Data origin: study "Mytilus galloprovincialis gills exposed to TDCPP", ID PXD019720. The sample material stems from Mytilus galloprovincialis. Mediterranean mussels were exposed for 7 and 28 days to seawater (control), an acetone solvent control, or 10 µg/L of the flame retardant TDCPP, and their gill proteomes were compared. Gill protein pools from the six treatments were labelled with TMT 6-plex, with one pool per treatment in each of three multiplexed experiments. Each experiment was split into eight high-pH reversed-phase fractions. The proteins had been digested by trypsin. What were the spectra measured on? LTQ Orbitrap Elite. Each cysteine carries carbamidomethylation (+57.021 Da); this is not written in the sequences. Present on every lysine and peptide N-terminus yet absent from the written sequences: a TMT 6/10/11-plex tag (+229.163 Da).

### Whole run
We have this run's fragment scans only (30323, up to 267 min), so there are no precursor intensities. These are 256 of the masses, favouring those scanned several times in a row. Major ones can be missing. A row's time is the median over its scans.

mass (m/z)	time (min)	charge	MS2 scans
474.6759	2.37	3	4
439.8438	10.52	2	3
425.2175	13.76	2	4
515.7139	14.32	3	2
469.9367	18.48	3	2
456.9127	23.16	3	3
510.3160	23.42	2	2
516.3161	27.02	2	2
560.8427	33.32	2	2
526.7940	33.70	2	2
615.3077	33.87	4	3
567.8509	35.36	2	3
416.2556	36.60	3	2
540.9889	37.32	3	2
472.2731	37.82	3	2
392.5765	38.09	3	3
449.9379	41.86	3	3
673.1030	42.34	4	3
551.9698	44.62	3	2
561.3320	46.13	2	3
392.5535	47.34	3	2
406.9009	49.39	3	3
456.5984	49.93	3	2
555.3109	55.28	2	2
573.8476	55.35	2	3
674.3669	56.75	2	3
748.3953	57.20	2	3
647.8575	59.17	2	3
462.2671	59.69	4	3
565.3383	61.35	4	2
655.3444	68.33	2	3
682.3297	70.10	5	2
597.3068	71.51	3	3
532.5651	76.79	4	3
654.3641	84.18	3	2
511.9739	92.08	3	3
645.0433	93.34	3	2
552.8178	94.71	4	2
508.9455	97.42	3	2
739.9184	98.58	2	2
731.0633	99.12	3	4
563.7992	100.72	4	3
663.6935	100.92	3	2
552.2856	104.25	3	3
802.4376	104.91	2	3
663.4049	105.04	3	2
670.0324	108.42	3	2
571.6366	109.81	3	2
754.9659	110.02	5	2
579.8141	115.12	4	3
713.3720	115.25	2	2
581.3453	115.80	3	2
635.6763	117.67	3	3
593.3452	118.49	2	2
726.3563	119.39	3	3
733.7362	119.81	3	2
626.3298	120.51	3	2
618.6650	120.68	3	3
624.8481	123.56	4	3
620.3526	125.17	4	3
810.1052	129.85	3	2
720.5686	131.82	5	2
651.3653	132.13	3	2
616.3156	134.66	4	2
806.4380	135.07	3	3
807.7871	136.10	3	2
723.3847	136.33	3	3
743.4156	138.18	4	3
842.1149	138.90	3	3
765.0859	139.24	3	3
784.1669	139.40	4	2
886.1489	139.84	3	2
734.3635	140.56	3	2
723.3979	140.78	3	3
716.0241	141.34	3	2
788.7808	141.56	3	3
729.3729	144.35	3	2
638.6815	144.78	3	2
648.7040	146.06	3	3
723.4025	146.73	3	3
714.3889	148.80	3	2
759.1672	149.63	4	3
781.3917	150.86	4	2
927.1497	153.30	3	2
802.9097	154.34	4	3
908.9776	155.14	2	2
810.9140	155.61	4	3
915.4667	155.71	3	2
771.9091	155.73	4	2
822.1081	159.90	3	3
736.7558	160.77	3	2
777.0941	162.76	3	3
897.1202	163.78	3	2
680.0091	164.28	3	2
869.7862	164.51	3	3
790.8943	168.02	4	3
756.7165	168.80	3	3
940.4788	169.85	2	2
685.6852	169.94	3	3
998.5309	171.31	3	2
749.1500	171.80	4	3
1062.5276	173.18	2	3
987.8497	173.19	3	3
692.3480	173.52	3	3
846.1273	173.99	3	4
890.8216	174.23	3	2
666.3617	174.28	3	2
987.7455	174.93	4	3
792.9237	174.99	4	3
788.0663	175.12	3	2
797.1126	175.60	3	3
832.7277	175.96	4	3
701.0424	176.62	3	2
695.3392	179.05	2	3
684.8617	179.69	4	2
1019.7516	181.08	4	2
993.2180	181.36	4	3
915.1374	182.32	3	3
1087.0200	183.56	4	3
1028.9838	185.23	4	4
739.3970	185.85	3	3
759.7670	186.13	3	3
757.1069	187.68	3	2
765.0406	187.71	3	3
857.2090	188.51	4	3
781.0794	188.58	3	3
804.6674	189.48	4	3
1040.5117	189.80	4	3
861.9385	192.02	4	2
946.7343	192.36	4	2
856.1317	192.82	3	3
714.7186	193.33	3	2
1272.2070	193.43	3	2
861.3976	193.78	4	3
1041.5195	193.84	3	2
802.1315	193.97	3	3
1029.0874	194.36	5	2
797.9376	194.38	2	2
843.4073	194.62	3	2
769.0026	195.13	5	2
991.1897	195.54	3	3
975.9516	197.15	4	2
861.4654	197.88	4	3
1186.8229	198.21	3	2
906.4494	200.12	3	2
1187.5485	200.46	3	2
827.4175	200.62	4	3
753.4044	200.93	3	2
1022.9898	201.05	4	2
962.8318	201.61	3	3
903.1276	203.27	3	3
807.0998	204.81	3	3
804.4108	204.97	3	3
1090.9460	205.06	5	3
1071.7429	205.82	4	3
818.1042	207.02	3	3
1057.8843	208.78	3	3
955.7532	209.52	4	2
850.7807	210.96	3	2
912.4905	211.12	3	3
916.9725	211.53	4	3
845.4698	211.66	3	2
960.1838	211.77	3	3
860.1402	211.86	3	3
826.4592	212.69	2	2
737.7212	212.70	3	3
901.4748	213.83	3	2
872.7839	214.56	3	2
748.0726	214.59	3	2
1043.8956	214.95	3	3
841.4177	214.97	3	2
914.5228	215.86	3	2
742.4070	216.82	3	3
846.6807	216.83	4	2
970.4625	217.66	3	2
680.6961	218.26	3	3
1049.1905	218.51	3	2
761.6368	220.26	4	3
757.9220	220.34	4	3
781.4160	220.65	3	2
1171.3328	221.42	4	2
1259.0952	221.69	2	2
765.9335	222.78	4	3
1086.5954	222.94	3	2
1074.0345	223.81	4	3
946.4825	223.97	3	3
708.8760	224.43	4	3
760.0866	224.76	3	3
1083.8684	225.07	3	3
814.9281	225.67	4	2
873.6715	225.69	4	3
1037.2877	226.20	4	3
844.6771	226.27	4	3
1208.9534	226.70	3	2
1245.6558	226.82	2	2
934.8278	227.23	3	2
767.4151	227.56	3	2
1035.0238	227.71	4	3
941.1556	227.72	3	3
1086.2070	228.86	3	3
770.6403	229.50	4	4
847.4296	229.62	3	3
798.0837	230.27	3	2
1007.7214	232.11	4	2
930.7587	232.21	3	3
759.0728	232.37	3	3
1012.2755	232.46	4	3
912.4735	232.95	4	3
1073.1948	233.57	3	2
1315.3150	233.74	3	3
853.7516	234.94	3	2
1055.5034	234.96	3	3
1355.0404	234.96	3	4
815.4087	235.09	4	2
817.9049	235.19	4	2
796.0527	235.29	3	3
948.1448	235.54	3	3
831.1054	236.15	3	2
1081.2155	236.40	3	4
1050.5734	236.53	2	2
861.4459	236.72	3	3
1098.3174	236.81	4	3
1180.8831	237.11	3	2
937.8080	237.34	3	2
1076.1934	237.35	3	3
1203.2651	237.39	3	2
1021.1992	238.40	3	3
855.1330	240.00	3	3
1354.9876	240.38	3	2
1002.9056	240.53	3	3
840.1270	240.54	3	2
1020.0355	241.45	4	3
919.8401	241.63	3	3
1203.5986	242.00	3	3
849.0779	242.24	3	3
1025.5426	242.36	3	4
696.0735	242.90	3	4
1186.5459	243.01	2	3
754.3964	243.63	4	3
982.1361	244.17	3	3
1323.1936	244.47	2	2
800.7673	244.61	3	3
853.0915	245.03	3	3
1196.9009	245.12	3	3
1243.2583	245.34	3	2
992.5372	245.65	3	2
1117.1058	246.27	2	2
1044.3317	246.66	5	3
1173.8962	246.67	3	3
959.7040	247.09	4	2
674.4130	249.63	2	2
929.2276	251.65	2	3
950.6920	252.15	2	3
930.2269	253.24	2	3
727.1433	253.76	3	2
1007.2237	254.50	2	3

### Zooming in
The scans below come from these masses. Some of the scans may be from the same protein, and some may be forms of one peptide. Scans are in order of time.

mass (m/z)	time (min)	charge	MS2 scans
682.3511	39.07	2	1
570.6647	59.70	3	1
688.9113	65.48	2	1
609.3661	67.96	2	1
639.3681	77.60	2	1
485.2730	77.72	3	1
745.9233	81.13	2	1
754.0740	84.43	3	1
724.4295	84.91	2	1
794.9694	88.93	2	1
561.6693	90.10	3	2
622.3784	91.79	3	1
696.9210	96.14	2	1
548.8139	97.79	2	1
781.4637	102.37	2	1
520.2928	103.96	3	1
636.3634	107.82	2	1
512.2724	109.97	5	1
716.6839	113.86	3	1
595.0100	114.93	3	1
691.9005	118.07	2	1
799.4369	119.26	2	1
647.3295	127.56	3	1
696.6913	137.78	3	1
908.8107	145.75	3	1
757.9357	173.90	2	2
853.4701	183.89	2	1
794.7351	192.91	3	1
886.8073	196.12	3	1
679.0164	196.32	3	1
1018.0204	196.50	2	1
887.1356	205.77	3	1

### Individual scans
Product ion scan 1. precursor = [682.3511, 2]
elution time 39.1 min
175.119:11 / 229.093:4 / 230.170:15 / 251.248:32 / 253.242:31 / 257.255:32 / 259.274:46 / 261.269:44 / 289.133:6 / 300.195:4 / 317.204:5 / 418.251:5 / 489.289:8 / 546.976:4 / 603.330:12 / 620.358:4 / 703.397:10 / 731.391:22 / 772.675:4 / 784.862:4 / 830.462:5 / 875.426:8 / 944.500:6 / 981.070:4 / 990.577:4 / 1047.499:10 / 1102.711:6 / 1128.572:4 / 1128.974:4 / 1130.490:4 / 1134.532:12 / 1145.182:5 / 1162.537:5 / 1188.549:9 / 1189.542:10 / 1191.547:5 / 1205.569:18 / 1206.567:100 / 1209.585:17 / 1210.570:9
Top hit: STANQVNNMR
ID confidence: secure, 99%
Protein: Protein kinase C and casein kinase substrate in neurons protein (MGAL_10B024475, A0A8B6CA66)
Assigned peaks: 175.119 -> y1, 875.426 -> y7, 1047.499 -> y9, 317.204 -> b1, 418.251 -> b2, 489.289 -> b3, 603.330 -> b4, 731.391 -> b5, 830.462 -> b6, 944.500 -> b7, 289.133 -> y2-NH3, 703.397 -> a5, 230.170 -> tag ion

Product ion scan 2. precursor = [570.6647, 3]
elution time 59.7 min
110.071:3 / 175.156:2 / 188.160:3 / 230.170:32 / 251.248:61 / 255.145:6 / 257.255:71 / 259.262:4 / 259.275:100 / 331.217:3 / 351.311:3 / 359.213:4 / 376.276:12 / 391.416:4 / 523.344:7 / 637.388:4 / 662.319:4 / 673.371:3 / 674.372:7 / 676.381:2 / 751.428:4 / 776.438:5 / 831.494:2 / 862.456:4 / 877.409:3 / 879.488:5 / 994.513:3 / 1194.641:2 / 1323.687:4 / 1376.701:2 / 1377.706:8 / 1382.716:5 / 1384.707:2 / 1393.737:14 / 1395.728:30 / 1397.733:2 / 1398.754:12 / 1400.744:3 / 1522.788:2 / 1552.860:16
Top hit: EKDQNNFK
ID confidence: probable, 90%
Protein: Ig-like domain-containing protein (MGAL_10B014430, A0A8B6GQQ8)
Assigned peaks: 376.276 -> y1, 523.344 -> y2, 637.388 -> y3, 751.428 -> y4, 879.488 -> y5, 994.513 -> y6, 359.213 -> b1, 831.494 -> b3, 862.456 -> y5-NH3, 331.217 -> a1, 230.170 -> tag ion

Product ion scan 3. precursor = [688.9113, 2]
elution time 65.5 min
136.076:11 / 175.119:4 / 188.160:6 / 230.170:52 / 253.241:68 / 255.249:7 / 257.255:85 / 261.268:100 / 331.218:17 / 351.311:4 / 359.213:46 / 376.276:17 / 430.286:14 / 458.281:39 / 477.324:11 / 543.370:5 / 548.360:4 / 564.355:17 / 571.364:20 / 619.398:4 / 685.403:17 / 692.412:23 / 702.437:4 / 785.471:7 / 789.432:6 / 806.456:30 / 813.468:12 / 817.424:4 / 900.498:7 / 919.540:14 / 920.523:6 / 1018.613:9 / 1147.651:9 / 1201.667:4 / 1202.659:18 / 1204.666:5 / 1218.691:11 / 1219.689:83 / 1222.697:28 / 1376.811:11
Top hit: EVINQSTK
ID confidence: secure, 99%
Protein: Talin (MGAL_10B081162, A0A8B6F0P5)
Assigned peaks: 376.276 -> y1, 477.324 -> y2, 564.355 -> y3, 692.412 -> y4, 806.456 -> y5, 919.540 -> y6, 1018.613 -> y7, 359.213 -> b1, 458.281 -> b2, 571.364 -> b3, 685.403 -> b4, 813.468 -> b5, 900.498 -> b6, 789.432 -> y5-NH3, 331.218 -> a1, 430.286 -> a2, 543.370 -> a3, 785.471 -> a5, 1376.811 -> prec, 230.170 -> tag ion

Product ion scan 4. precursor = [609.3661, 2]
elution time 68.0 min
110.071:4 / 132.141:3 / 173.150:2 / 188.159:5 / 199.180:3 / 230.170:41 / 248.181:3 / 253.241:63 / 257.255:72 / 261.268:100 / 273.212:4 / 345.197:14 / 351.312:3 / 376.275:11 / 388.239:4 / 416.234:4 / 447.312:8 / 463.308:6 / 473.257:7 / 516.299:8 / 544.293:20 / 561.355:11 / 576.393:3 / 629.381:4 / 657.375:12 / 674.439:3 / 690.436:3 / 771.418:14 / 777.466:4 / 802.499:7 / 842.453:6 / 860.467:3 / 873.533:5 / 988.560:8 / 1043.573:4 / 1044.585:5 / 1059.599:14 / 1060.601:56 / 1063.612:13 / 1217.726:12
Top hit: DAGALNAK
ID confidence: secure, 99%
Protein: Dynein heavy chain, axonemal (MGAL_10B002493, A0A8B6FN07)
Assigned peaks: 376.275 -> y1, 447.312 -> y2, 561.355 -> y3, 674.439 -> y4, 802.499 -> y6, 873.533 -> y7, 345.197 -> b1, 416.234 -> b2, 473.257 -> b3, 544.293 -> b4, 657.375 -> b5, 771.418 -> b6, 842.453 -> b7, 388.239 -> a2, 516.299 -> a4, 629.381 -> a5, 1217.726 -> prec, 230.170 -> tag ion

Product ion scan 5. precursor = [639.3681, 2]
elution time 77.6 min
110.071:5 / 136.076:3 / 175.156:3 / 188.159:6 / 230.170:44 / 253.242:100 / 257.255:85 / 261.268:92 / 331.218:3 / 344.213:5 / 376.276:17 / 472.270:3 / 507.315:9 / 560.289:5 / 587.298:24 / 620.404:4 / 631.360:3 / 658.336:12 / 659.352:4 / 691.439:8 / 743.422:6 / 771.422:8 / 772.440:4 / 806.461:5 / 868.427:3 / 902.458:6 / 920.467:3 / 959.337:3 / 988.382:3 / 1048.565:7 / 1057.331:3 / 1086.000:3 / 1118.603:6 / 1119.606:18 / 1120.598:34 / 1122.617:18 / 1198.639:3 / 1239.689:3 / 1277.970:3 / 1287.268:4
Top hit: NQDALMK
ID confidence: secure, 99%
Protein: Dynein heavy chain, axonemal (MGAL_10B002493, A0A8B6FN07)
Assigned peaks: 376.276 -> y1, 507.315 -> y2, 620.404 -> y3, 691.439 -> y4, 806.461 -> y5, 344.213 -> b1, 472.270 -> b2, 587.298 -> b3, 658.336 -> b4, 771.422 -> b5, 902.458 -> b6, 743.422 -> a5, 230.170 -> tag ion

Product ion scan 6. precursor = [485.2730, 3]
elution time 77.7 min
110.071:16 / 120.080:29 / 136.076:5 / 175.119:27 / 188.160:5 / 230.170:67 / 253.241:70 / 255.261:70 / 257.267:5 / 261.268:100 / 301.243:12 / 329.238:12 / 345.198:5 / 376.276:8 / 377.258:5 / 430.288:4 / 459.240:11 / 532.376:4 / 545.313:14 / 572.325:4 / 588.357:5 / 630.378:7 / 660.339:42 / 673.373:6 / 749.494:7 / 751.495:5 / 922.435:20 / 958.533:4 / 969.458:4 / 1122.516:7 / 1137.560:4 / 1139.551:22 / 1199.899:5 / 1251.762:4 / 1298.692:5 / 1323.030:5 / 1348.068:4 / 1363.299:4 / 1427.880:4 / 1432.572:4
Top hit: VTDDFDKR
ID confidence: secure, 99%
Protein: Dynein heavy chain, axonemal (MGAL_10B002493, A0A8B6FN07)
Assigned peaks: 175.119 -> y1, 532.376 -> y2, 329.238 -> b1, 430.288 -> b2, 545.313 -> b3, 660.339 -> b4, 922.435 -> b6, 630.378 -> y3-NH3, 301.243 -> a1, 120.080 -> F immonium, 230.170 -> tag ion

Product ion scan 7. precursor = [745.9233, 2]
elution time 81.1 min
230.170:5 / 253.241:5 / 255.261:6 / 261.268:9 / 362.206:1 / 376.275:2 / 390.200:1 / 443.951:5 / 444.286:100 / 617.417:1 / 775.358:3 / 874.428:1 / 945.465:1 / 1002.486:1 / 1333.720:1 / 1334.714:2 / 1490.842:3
Top hit: CQQEVAGLK
ID confidence: probable, 90%
Protein: Protein kinase C and casein kinase substrate in neurons protein (MGAL_10B024475, A0A8B6CA66)
Assigned peaks: 376.275 -> y1, 617.417 -> y4, 390.200 -> b1, 775.358 -> b4, 874.428 -> b5, 945.465 -> b6, 1002.486 -> b7, 362.206 -> a1, 1490.842 -> prec, 230.170 -> tag ion

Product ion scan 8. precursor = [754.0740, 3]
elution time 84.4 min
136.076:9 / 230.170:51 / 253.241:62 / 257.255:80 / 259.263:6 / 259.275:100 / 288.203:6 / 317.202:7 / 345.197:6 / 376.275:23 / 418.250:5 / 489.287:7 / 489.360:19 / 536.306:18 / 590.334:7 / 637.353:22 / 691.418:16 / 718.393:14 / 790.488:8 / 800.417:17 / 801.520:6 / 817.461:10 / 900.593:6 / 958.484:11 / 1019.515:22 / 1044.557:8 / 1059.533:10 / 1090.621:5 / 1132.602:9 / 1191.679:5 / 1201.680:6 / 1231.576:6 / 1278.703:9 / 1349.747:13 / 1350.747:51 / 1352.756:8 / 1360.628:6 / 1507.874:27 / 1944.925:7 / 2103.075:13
Top hit: DKVVEGDTGTYTCK
ID confidence: secure, 99%
Protein: Ig-like domain-containing protein (MGAL_10B014430, A0A8B6GQQ8)
Assigned peaks: 376.275 -> y1, 536.306 -> y2, 637.353 -> y3, 800.417 -> y4, 958.484 -> y6, 1059.533 -> y7, 1231.576 -> y9, 1360.628 -> y10, 345.197 -> b1, 801.520 -> b3, 900.593 -> b4, 1201.680 -> b7, 317.202 -> a1, 136.076 -> Y immonium, 230.170 -> tag ion

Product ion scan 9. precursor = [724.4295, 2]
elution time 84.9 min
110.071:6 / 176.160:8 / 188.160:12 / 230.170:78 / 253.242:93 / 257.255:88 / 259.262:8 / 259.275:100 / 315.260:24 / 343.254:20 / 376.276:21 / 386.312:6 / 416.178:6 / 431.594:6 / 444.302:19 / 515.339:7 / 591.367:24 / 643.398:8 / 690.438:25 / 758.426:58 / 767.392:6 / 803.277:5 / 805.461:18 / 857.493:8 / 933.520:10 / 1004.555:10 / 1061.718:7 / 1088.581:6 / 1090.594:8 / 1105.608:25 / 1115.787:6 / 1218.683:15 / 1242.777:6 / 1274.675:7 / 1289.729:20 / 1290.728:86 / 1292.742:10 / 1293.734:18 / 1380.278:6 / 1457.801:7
Top hit: ITAQDVSQK
ID confidence: secure, 99%
Protein: Dynein heavy chain, axonemal (MGAL_10B002493, A0A8B6FN07)
Assigned peaks: 376.276 -> y1, 591.367 -> y3, 690.438 -> y4, 805.461 -> y5, 933.520 -> y6, 1004.555 -> y7, 1105.608 -> y8, 343.254 -> b1, 444.302 -> b2, 515.339 -> b3, 643.398 -> b4, 758.426 -> b5, 857.493 -> b6, 1088.581 -> y8-NH3, 315.260 -> a1, 416.178 -> int. TAQD, 230.170 -> tag ion

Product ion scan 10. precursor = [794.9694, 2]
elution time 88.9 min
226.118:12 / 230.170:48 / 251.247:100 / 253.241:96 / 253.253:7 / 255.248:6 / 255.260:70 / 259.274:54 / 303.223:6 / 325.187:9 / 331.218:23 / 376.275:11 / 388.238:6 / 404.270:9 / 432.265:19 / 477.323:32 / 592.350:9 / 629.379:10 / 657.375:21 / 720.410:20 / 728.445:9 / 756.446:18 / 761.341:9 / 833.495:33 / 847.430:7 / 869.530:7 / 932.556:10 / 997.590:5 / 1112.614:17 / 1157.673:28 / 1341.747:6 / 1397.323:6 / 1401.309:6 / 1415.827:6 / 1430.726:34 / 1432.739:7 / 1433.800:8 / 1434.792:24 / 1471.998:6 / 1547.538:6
Top hit: TTPQVIQDTK
ID confidence: secure, 99%
Protein: Uncharacterized protein (MGAL_10B055727, A0A8B6DMB9)
Assigned peaks: 376.275 -> y1, 477.323 -> y2, 592.350 -> y3, 720.410 -> y4, 833.495 -> y5, 932.556 -> y6, 1157.673 -> y8, 331.218 -> b1, 432.265 -> b2, 657.375 -> b4, 756.446 -> b5, 869.530 -> b6, 997.590 -> b7, 1112.614 -> b8, 303.223 -> a1, 404.270 -> a2, 629.379 -> a4, 728.445 -> a5, 325.187 -> int. PQV, 230.170 -> tag ion

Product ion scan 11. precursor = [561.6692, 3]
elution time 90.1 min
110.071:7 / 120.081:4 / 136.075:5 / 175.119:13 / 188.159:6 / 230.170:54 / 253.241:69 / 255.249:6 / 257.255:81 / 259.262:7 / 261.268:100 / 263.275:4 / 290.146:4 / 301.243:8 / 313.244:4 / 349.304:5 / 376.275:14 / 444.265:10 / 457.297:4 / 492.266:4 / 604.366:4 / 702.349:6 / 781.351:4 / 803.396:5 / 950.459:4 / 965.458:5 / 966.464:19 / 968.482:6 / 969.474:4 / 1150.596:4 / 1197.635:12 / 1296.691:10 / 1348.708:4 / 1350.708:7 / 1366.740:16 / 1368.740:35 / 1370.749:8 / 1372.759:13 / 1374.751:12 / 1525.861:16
Top hit: VDEETFKK
ID confidence: probable, 90%
Protein: Probable aminopeptidase NPEPL1 (MGAL_10B055166, A0A8B6E1B2)
Assigned peaks: 376.275 -> y1, 444.265 -> b2, 702.349 -> b4, 803.396 -> b5, 950.459 -> b6, 301.243 -> a1, 120.081 -> F immonium, 230.170 -> tag ion

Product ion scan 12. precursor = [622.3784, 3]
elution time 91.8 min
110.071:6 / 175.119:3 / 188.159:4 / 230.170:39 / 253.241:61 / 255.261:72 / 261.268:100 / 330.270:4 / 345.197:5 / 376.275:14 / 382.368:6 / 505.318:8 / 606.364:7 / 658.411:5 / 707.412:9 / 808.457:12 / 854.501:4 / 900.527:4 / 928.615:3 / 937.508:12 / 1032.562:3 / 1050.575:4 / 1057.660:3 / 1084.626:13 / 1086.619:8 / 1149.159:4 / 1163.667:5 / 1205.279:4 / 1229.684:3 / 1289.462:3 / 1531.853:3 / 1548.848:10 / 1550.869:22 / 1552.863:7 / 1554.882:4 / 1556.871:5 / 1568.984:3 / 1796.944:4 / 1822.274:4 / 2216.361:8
Top hit: DKLIETTTEK
ID confidence: secure, 99%
Protein: Talin (MGAL_10B081162, A0A8B6F0P5)
Assigned peaks: 376.275 -> y1, 505.318 -> y2, 606.364 -> y3, 707.412 -> y4, 808.457 -> y5, 937.508 -> y6, 1050.575 -> y7, 1163.667 -> y8, 345.197 -> b1, 928.615 -> b4, 1057.660 -> b5, 1032.562 -> y7-H2O, 230.170 -> tag ion

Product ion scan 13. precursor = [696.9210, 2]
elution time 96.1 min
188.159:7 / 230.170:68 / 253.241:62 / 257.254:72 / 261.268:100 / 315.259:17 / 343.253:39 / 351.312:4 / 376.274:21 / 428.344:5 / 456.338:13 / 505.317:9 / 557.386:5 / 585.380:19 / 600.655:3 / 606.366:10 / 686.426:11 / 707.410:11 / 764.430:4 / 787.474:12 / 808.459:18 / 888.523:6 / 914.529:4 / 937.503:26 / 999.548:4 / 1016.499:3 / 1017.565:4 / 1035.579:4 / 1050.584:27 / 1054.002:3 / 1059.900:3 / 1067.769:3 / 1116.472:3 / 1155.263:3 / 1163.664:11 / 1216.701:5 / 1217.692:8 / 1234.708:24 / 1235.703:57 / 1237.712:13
Relative to scan 12, this peptide measures about 472.29 Da lighter. Recurring here: that scan's y1, y2, y3, y4, y5, y6 and y7. Moved by the same mass: that scan's b4 to 456.338 (b2 here), b5 to 585.380 (b3 here).
Top hit: LIETTTEK
ID confidence: secure, 99%
Protein: Talin (MGAL_10B081162, A0A8B6F0P5)
Assigned peaks: 376.274 -> y1, 505.317 -> y2, 606.366 -> y3, 707.410 -> y4, 808.459 -> y5, 937.503 -> y6, 1050.584 -> y7, 343.253 -> b1, 456.338 -> b2, 585.380 -> b3, 686.426 -> b4, 787.474 -> b5, 888.523 -> b6, 1017.565 -> b7, 999.548 -> b7-H2O, 315.259 -> a1, 428.344 -> a2, 557.386 -> a3, 230.170 -> tag ion

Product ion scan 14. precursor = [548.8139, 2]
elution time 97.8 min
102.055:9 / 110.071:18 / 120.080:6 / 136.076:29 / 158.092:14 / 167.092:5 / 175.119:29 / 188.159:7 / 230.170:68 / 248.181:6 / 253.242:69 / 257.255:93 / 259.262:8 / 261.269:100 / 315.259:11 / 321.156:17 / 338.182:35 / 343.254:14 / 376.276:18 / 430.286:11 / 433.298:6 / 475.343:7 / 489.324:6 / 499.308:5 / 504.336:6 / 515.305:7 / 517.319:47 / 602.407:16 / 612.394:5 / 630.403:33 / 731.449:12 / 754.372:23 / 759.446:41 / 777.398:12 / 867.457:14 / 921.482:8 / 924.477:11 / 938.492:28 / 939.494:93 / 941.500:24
Top hit: LSSLEYR
ID confidence: probable, 90%
Protein: Heparan sulfate proteoglycan 2 (Perlecan) (MGAL_10B066868, A0A8B6E7A6)
Assigned peaks: 175.119 -> y1, 338.182 -> y2, 754.372 -> y6, 343.254 -> b1, 430.286 -> b2, 517.319 -> b3, 630.403 -> b4, 759.446 -> b5, 158.092 -> y1-NH3, 321.156 -> y2-NH3, 499.308 -> b3-H2O, 612.394 -> b4-H2O, 315.259 -> a1, 489.324 -> a3, 602.407 -> a4, 731.449 -> a5, 102.055 -> E immonium, 136.076 -> Y immonium, 230.170 -> tag ion

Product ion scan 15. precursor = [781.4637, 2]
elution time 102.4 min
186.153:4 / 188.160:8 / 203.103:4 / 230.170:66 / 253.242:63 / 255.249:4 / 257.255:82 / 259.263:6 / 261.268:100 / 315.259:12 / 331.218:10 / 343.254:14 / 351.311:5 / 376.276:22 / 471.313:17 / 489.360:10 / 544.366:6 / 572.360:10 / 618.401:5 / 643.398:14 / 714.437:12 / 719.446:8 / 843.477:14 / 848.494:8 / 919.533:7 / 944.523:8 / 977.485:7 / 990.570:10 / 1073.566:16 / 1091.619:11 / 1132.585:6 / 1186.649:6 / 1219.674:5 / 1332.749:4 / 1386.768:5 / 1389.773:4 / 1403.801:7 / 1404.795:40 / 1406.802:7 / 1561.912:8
Top hit: LQTAAETEIK
ID confidence: secure, 99%
Protein: Dynein heavy chain, axonemal (MGAL_10B002493, A0A8B6FN07)
Assigned peaks: 376.276 -> y1, 489.360 -> y2, 618.401 -> y3, 719.446 -> y4, 848.494 -> y5, 919.533 -> y6, 990.570 -> y7, 1091.619 -> y8, 1219.674 -> y9, 343.254 -> b1, 471.313 -> b2, 572.360 -> b3, 643.398 -> b4, 714.437 -> b5, 843.477 -> b6, 944.523 -> b7, 1073.566 -> b8, 1186.649 -> b9, 315.259 -> a1, 544.366 -> a3, 1561.912 -> prec, 230.170 -> tag ion

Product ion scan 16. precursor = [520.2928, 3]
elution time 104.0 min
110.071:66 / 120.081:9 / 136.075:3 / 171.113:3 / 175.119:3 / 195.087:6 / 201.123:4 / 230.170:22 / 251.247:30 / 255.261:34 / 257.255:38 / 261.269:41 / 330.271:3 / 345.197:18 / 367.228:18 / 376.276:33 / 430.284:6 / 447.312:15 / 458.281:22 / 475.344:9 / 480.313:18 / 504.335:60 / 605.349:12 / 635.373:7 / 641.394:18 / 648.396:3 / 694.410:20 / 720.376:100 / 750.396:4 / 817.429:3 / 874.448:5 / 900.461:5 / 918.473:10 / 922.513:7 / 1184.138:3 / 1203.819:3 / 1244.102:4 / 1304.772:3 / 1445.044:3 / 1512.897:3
Top hit: DLFDPTHGAK
ID confidence: secure, 99%
Protein: 3'-phosphoadenosine 5'-phosphosulfate synthase (MGAL_10B045883, A0A8B6E9E5)
Assigned peaks: 376.276 -> y1, 447.312 -> y2, 504.335 -> y3, 641.394 -> y4, 345.197 -> b1, 458.281 -> b2, 605.349 -> b3, 720.376 -> b4, 817.429 -> b5, 918.473 -> b6, 900.461 -> b6-H2O, 430.284 -> a2, 195.087 -> int. HG, 110.071 -> H immonium, 120.081 -> F immonium, 230.170 -> tag ion

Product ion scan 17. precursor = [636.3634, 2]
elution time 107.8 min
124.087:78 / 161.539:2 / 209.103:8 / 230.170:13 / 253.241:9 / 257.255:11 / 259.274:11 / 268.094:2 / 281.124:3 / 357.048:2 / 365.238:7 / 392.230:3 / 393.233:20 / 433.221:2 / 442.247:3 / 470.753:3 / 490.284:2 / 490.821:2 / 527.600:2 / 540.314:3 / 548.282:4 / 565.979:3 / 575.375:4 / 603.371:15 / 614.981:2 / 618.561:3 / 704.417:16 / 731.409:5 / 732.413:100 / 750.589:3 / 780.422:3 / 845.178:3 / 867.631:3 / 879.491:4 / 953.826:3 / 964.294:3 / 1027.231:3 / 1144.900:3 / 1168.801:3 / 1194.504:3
Top hit: no peptide assigned

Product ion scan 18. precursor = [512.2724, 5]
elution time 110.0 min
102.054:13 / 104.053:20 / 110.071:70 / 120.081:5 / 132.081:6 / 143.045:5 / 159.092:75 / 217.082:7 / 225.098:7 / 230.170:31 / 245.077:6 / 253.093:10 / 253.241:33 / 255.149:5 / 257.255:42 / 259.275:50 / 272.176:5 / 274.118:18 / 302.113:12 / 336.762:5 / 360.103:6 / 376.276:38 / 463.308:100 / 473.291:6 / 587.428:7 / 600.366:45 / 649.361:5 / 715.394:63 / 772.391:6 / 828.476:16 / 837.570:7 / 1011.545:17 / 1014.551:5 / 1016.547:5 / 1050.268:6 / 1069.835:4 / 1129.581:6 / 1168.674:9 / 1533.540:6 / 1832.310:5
Top hit: KLHTDDEMDWLDHSK
ID confidence: secure, 99%
Protein: Talin (MGAL_10B081162, A0A8B6F0P5)
Assigned peaks: 376.276 -> y1, 463.308 -> y2, 600.366 -> y3, 715.394 -> y4, 828.476 -> y5, 1014.551 -> y6, 1129.581 -> y7, 587.428 -> b1, 837.570 -> b3, 1168.674 -> b6, 649.361 -> b7²⁺, 772.391 -> b9²⁺, 217.082 -> int. TD, 225.098 -> int. HS, 245.077 -> int. DE, 253.093 -> int. DH, 274.118 -> int. DW-CO, 302.113 -> int. DW, 360.103 -> int. DDE, 102.054 -> E immonium, 104.053 -> M immonium, 110.071 -> H immonium, 159.092 -> W immonium, 230.170 -> tag ion

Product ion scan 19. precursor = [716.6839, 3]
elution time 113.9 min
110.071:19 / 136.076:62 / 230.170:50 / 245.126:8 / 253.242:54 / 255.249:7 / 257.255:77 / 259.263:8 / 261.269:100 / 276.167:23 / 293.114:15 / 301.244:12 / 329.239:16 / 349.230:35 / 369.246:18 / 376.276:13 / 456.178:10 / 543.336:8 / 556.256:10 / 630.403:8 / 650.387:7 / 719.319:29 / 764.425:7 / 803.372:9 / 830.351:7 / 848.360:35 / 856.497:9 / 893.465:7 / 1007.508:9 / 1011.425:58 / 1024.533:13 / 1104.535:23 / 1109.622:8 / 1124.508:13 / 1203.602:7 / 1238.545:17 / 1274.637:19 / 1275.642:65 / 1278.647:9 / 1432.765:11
Top hit: RPPSNENLYEYYMSR
ID confidence: probable, 90%
Protein: Dynein heavy chain, axonemal (MGAL_10B002493, A0A8B6FN07)
Assigned peaks: 556.256 -> y4, 719.319 -> y5, 848.360 -> y6, 1011.425 -> y7, 1124.508 -> y8, 1238.545 -> y9, 1024.533 -> b7, 245.126 -> y2-NH3, 830.351 -> y6-H2O, 650.387 -> b4-NH3, 764.425 -> b5-NH3, 893.465 -> b6-NH3, 1007.508 -> b7-NH3, 456.178 -> int. YEY, 136.076 -> Y immonium, 230.170 -> tag ion

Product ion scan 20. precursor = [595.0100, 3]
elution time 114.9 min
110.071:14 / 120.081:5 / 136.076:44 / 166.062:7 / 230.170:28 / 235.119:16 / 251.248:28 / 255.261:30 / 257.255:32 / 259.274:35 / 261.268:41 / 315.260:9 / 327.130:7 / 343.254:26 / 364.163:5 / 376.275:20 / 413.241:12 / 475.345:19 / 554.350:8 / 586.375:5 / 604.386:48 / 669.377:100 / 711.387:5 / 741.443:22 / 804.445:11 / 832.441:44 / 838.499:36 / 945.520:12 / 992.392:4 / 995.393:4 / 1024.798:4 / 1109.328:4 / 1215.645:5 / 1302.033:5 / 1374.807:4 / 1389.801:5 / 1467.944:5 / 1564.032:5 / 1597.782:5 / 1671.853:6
Top hit: LPNDYIPHEVK
ID confidence: secure, 99%
Protein: Dynein heavy chain, axonemal (MGAL_10B002493, A0A8B6FN07)
Assigned peaks: 376.275 -> y1, 475.345 -> y2, 604.386 -> y3, 741.443 -> y4, 838.499 -> y5, 343.254 -> b1, 554.350 -> b3, 669.377 -> b4, 832.441 -> b5, 945.520 -> b6, 586.375 -> y3-H2O, 315.260 -> a1, 804.445 -> a5, 235.119 -> int. PH, 327.130 -> int. PND, 364.163 -> int. PHE, 110.071 -> H immonium, 136.076 -> Y immonium, 230.170 -> tag ion

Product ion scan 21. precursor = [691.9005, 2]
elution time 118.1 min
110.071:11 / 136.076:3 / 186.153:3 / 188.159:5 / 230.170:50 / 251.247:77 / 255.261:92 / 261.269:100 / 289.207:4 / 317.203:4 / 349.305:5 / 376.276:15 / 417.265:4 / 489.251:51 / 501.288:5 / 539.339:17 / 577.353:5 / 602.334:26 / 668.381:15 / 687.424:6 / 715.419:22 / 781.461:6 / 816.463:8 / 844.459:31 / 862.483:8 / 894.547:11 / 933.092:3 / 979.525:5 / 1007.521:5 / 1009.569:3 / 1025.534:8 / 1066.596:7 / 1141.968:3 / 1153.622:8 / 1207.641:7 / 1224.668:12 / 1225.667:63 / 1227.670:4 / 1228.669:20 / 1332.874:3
Top hit: SGDLLEYK
ID confidence: secure, 99%
Protein: Talin (MGAL_10B081162, A0A8B6F0P5)
Assigned peaks: 376.276 -> y1, 539.339 -> y2, 668.381 -> y3, 781.461 -> y4, 894.547 -> y5, 1009.569 -> y6, 1066.596 -> y7, 317.203 -> b1, 489.251 -> b3, 602.334 -> b4, 715.419 -> b5, 844.459 -> b6, 1007.521 -> b7, 289.207 -> a1, 687.424 -> a5, 816.463 -> a6, 979.525 -> a7, 136.076 -> Y immonium, 230.170 -> tag ion

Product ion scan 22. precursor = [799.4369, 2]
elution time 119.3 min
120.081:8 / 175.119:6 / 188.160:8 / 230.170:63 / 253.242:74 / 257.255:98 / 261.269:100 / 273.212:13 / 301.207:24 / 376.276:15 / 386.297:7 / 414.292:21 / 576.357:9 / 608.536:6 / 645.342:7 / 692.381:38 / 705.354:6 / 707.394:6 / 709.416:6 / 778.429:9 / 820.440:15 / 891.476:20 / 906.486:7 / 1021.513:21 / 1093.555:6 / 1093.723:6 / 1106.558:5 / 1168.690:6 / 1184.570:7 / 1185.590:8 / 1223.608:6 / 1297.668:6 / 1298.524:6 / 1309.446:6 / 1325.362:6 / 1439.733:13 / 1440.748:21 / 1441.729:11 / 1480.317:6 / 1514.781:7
Top hit: ALYDQAMAEK
ID confidence: secure, 99%
Protein: Dynein heavy chain, axonemal (MGAL_10B002493, A0A8B6FN07)
Assigned peaks: 376.276 -> y1, 576.357 -> y3, 707.394 -> y4, 778.429 -> y5, 906.486 -> y6, 1021.513 -> y7, 1184.570 -> y8, 1297.668 -> y9, 301.207 -> b1, 414.292 -> b2, 692.381 -> b4, 820.440 -> b5, 891.476 -> b6, 1093.555 -> b8, 273.212 -> a1, 386.297 -> a2, 230.170 -> tag ion

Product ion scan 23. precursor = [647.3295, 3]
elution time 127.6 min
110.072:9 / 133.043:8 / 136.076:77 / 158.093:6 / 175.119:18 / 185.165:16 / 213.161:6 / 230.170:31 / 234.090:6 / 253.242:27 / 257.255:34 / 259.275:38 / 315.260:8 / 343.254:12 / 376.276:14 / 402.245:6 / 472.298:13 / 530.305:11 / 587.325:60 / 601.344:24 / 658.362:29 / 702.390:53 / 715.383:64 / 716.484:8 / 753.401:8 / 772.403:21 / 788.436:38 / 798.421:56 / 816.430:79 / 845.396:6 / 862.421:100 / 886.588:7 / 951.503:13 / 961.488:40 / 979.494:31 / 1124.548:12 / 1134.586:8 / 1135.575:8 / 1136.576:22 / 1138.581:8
Top hit: IEDAGTYVCTAQNLR
ID confidence: secure, 99%
Protein: Heparan sulfate proteoglycan 2 (Perlecan) (MGAL_10B066868, A0A8B6E7A6)
Assigned peaks: 175.119 -> y1, 402.245 -> y3, 530.305 -> y4, 601.344 -> y5, 702.390 -> y6, 862.421 -> y7, 961.488 -> y8, 1124.548 -> y9, 343.254 -> b1, 472.298 -> b2, 587.325 -> b3, 658.362 -> b4, 715.383 -> b5, 816.430 -> b6, 979.494 -> b7, 158.093 -> y1-NH3, 845.396 -> y7-NH3, 798.421 -> b6-H2O, 315.260 -> a1, 788.436 -> a6, 951.503 -> a7, 133.043 -> C(cam) immonium, 136.076 -> Y immonium, 230.170 -> tag ion

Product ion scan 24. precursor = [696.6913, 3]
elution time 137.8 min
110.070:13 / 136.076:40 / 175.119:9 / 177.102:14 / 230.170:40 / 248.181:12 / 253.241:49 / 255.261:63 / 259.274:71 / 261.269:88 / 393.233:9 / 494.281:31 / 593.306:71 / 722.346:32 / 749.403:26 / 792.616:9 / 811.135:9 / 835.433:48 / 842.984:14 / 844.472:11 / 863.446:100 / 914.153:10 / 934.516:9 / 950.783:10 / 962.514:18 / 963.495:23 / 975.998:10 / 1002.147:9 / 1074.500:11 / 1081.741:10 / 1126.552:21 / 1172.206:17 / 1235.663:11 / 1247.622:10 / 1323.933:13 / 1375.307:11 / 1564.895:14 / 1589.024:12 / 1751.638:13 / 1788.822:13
Top hit: YTPTGNVYQIEPSSFR
ID confidence: secure, 99%
Protein: Beta-hexosaminidase (MGAL_10B046843, A0A8B6FAD1)
Assigned peaks: 175.119 -> y1, 593.306 -> y5, 722.346 -> y6, 835.433 -> y7, 963.495 -> y8, 1126.552 -> y9, 393.233 -> b1, 494.281 -> b2, 749.403 -> b5, 863.446 -> b6, 962.514 -> b7, 934.516 -> a7, 136.076 -> Y immonium, 230.170 -> tag ion

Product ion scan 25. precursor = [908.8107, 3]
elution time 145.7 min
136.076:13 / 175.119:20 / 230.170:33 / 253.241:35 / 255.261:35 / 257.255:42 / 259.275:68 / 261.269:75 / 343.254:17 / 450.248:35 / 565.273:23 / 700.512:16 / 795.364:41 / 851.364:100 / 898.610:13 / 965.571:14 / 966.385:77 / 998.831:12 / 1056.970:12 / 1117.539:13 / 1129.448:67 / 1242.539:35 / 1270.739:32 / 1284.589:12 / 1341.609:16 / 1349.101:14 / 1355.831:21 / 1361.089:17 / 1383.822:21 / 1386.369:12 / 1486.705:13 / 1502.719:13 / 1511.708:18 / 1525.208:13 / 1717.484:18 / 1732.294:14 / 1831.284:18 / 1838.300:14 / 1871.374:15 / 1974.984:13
Top hit: LKPEATDGLVLYN(deam)GNDDFQR
ID confidence: secure, 99%
Protein: Heparan sulfate proteoglycan 2 (Perlecan) (MGAL_10B066868, A0A8B6E7A6)
Assigned peaks: 175.119 -> y1, 450.248 -> y3, 565.273 -> y4, 851.364 -> y7, 966.385 -> y8, 1129.448 -> y9, 1242.539 -> y10, 1341.609 -> y11, 1511.708 -> y13, 343.254 -> b1, 700.512 -> b2, 1270.739 -> b8, 1383.822 -> b9, 1355.831 -> a9, 136.076 -> Y immonium, 230.170 -> tag ion

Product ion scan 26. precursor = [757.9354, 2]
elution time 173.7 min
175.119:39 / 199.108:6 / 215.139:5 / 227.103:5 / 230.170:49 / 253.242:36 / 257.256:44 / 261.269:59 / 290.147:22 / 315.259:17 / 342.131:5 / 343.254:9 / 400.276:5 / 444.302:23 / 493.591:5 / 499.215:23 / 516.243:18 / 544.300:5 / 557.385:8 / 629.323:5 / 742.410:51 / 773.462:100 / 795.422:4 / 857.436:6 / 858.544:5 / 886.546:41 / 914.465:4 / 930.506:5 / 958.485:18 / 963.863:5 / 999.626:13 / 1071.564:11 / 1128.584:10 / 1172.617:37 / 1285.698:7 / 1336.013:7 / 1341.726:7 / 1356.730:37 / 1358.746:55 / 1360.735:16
Top hit: LTITDLIPEDR
ID confidence: secure, 99%
Protein: Ig-like domain-containing protein (MGAL_10B014430, A0A8B6GQQ8)
Assigned peaks: 175.119 -> y1, 290.147 -> y2, 516.243 -> y4, 629.323 -> y5, 742.410 -> y6, 857.436 -> y7, 958.485 -> y8, 1071.564 -> y9, 1172.617 -> y10, 343.254 -> b1, 444.302 -> b2, 557.385 -> b3, 773.462 -> b5, 886.546 -> b6, 999.626 -> b7, 499.215 -> y4-NH3, 315.259 -> a1, 858.544 -> a6, 199.108 -> int. PE-CO, 215.139 -> int. TI, 227.103 -> int. PE, 342.131 -> int. PED, 230.170 -> tag ion

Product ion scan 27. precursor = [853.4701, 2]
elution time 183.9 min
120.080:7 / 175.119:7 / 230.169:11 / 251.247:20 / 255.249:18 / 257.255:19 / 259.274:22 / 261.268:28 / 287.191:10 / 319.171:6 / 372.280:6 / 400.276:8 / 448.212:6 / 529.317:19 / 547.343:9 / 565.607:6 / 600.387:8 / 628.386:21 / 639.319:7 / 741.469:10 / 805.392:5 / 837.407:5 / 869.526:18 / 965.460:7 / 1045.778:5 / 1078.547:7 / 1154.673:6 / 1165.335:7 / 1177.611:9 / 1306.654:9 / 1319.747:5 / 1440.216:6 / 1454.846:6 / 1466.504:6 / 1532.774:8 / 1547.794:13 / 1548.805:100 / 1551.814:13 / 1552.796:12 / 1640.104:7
Top hit: GIEVIQFIEEGSR
ID confidence: secure, 99%
Protein: Tyrosine-protein kinase (MGAL_10B023883, A0A8B6DJV8)
Assigned peaks: 175.119 -> y1, 319.171 -> y3, 448.212 -> y4, 837.407 -> y7, 965.460 -> y8, 1078.547 -> y9, 1177.611 -> y10, 1306.654 -> y11, 287.191 -> b1, 400.276 -> b2, 529.317 -> b3, 628.386 -> b4, 741.469 -> b5, 869.526 -> b6, 372.280 -> a2, 600.387 -> a4, 120.080 -> F immonium, 230.169 -> tag ion

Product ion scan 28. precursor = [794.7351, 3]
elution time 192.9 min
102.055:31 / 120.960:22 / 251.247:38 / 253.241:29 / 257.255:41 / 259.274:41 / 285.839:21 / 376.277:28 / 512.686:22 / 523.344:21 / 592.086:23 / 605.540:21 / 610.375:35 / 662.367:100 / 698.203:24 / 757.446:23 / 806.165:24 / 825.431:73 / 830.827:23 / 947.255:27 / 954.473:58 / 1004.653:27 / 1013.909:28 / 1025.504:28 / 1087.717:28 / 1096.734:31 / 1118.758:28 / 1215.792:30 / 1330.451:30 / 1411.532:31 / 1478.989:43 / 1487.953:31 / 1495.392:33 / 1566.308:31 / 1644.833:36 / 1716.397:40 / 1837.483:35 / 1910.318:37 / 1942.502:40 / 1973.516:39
Top hit: AVFDYEAVEQDEFSFK
ID confidence: secure, 99%
Protein: Protein kinase C and casein kinase substrate in neurons protein (MGAL_10B024475, A0A8B6CA66)
Assigned peaks: 376.277 -> y1, 523.344 -> y2, 610.375 -> y3, 757.446 -> y4, 662.367 -> b4, 825.431 -> b5, 954.473 -> b6, 1025.504 -> b7, 102.055 -> E immonium

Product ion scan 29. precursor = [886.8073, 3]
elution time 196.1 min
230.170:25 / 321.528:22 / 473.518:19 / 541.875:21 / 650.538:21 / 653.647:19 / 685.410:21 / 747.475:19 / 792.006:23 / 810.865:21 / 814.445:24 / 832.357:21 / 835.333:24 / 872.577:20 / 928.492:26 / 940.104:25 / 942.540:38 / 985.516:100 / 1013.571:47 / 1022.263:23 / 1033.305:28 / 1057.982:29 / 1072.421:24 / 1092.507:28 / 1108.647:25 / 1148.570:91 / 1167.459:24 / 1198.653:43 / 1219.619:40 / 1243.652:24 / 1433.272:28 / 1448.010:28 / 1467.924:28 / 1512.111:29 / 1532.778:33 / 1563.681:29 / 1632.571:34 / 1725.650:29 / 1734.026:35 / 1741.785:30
Top hit: GLGLDENGYAIQNAAGLVGQELAR
ID confidence: probable, 90%
Protein: RuvB-like helicase (MGAL_10B093938, A0A8B6CPS6)
Assigned peaks: 942.540 -> y9, 1013.571 -> y10, 1198.653 -> y12, 685.410 -> b5, 814.445 -> b6, 928.492 -> b7, 985.516 -> b8, 1148.570 -> b9, 1219.619 -> b10, 230.170 -> tag ion

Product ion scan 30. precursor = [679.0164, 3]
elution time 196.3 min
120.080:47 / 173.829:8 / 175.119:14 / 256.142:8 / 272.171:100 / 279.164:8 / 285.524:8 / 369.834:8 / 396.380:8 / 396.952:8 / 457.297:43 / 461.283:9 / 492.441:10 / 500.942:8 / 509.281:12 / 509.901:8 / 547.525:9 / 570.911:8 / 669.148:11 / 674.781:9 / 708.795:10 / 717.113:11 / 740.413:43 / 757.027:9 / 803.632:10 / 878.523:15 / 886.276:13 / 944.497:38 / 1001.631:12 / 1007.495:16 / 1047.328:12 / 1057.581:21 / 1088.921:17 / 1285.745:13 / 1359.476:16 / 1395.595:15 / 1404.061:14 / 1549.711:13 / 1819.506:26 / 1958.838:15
Top hit: INPGEFGLFLSDEDPR
ID confidence: probable, 90%
Protein: Talin (MGAL_10B081162, A0A8B6F0P5)
Assigned peaks: 175.119 -> y1, 272.171 -> y2, 457.297 -> b2, 740.413 -> b5, 944.497 -> b7, 1057.581 -> b8, 120.080 -> F immonium

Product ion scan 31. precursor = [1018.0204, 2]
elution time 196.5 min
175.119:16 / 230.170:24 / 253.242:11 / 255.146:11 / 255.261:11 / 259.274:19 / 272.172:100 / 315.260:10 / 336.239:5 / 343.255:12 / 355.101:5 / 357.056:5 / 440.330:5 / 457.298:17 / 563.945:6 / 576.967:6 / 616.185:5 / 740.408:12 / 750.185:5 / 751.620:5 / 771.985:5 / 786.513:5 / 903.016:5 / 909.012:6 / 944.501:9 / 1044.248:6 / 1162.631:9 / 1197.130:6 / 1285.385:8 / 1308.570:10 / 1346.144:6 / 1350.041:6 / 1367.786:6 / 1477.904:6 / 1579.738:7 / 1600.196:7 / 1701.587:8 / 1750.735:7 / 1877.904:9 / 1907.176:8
The same neutral mass as scan 30, in a different charge state and at about the same time. Recurring here: scan 30's b2, b5, b7, y1 and y2.
Top hit: INPGEFGLFLSDEDPR
ID confidence: probable, 90%
Protein: Talin (MGAL_10B081162, A0A8B6F0P5)
Assigned peaks: 175.119 -> y1, 272.172 -> y2, 343.255 -> b1, 457.298 -> b2, 740.408 -> b5, 944.501 -> b7, 255.146 -> y2-NH3, 315.260 -> a1, 230.170 -> tag ion

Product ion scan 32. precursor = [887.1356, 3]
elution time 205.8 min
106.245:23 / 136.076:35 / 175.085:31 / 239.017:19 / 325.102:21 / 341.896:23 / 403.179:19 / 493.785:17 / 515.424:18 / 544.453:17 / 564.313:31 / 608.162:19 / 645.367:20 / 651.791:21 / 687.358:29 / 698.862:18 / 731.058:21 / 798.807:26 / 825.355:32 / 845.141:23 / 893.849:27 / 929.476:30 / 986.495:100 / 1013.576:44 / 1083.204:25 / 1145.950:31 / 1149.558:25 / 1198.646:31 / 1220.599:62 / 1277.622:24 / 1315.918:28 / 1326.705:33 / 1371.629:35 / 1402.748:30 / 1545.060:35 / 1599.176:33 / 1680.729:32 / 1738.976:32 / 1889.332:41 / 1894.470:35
Relative to scan 29, this peptide measures about 0.98 Da heavier. The peaks in common include that scan's y10 and y12. Shifted by that mass: that scan's b7 to 929.476, b8 to 986.495, b9 to 1149.558, b10 to 1220.599.
Top hit: GLGLDEN(deam)GYAIQNAAGLVGQELAR
ID confidence: probable, 85%
Protein: RuvB-like helicase (MGAL_10B093938, A0A8B6CPS6)
Assigned peaks: 1013.576 -> y10, 1198.646 -> y12, 1326.705 -> y13, 929.476 -> b7, 986.495 -> b8, 1149.558 -> b9, 1220.599 -> b10, 136.076 -> Y immonium

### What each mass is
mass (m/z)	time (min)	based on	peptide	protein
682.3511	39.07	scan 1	STANQVNNMR	Protein kinase C and casein kinase substrate in neurons protein (A0A8B6CA66)
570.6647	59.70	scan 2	EKDQNNFK	Ig-like domain-containing protein (A0A8B6GQQ8)
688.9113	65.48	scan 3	EVINQSTK	Talin (A0A8B6F0P5)
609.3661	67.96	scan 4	DAGALNAK	Dynein heavy chain, axonemal (A0A8B6FN07)
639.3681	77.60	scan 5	NQDALMK	Dynein heavy chain, axonemal (A0A8B6FN07)
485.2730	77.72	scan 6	VTDDFDKR	Dynein heavy chain, axonemal (A0A8B6FN07)
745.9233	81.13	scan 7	CQQEVAGLK	Protein kinase C and casein kinase substrate in neurons protein (A0A8B6CA66)
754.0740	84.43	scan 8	DKVVEGDTGTYTCK	Ig-like domain-containing protein (A0A8B6GQQ8)
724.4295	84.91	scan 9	ITAQDVSQK	Dynein heavy chain, axonemal (A0A8B6FN07)
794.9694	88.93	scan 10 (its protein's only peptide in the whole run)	TTPQVIQDTK	Uncharacterized protein (A0A8B6DMB9) (rests on one peptide)
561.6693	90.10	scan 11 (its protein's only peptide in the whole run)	VDEETFKK	Probable aminopeptidase NPEPL1 (A0A8B6E1B2) (rests on one peptide)
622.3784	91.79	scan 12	DKLIETTTEK	Talin (A0A8B6F0P5)
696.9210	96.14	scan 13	LIETTTEK	Talin (A0A8B6F0P5)
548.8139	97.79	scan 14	LSSLEYR	Heparan sulfate proteoglycan 2 (Perlecan) (A0A8B6E7A6)
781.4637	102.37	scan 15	LQTAAETEIK	Dynein heavy chain, axonemal (A0A8B6FN07)
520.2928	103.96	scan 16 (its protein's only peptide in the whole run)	DLFDPTHGAK	3'-phosphoadenosine 5'-phosphosulfate synthase (A0A8B6E9E5) (rests on one peptide)
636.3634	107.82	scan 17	unknown	-
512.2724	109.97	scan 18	KLHTDDEMDWLDHSK	Talin (A0A8B6F0P5)
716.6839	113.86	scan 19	RPPSNENLYEYYMSR	Dynein heavy chain, axonemal (A0A8B6FN07)
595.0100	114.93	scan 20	LPNDYIPHEVK	Dynein heavy chain, axonemal (A0A8B6FN07)
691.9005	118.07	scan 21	SGDLLEYK	Talin (A0A8B6F0P5)
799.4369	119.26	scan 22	ALYDQAMAEK	Dynein heavy chain, axonemal (A0A8B6FN07)
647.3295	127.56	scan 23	IEDAGTYVCTAQNLR	Heparan sulfate proteoglycan 2 (Perlecan) (A0A8B6E7A6)
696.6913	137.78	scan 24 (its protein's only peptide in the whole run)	YTPTGNVYQIEPSSFR	Beta-hexosaminidase (A0A8B6FAD1) (rests on one peptide)
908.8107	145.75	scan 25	LKPEATDGLVLYN(deam)GNDDFQR	Heparan sulfate proteoglycan 2 (Perlecan) (A0A8B6E7A6)
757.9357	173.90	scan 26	LTITDLIPEDR	Ig-like domain-containing protein (A0A8B6GQQ8)
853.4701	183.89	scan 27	GIEVIQFIEEGSR	Tyrosine-protein kinase (A0A8B6DJV8)
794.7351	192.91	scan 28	AVFDYEAVEQDEFSFK	Protein kinase C and casein kinase substrate in neurons protein (A0A8B6CA66)
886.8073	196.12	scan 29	GLGLDENGYAIQNAAGLVGQELAR	RuvB-like helicase (A0A8B6CPS6)
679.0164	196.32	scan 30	INPGEFGLFLSDEDPR	Talin (A0A8B6F0P5)
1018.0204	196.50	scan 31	INPGEFGLFLSDEDPR	Talin (A0A8B6F0P5)
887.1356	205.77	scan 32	GLGLDEN(deam)GYAIQNAAGLVGQELAR	RuvB-like helicase (A0A8B6CPS6)

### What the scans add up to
- Scans 1, 7 and 28: 3 peptides of Protein kinase C and casein kinase substrate in neurons protein (MGAL_10B024475, A0A8B6CA66). These scans cover residues 163-172, 192-200 and 526-541 of its 581 residues.
- Scans 2, 8 and 26: 3 peptides of Ig-like domain-containing protein (MGAL_10B014430, A0A8B6GQQ8). These scans cover residues 37-50, 70-77 and 133-143 of its 226 residues.
- Scans 3, 12, 13, 18, 21, 30 and 31: 6 peptides of Talin (MGAL_10B081162, A0A8B6F0P5). These scans cover residues 36-61, 79-86, 167-181 and 1170-1177 of its 1510 residues.
- Scans 4, 5, 6, 9, 15, 19, 20 and 22: 8 peptides of Dynein heavy chain, axonemal (MGAL_10B002493, A0A8B6FN07). These scans cover residues 327-333, 1811-1818, 2404-2418, 2804-2813, 3131-3149, 3596-3603 and 3708-3718 of its 3966 residues.
- Scans 14, 23 and 25: 3 peptides of Heparan sulfate proteoglycan 2 (Perlecan) (MGAL_10B066868, A0A8B6E7A6). These scans cover residues 859-873, 1006-1025 and 1455-1461 of its 1704 residues.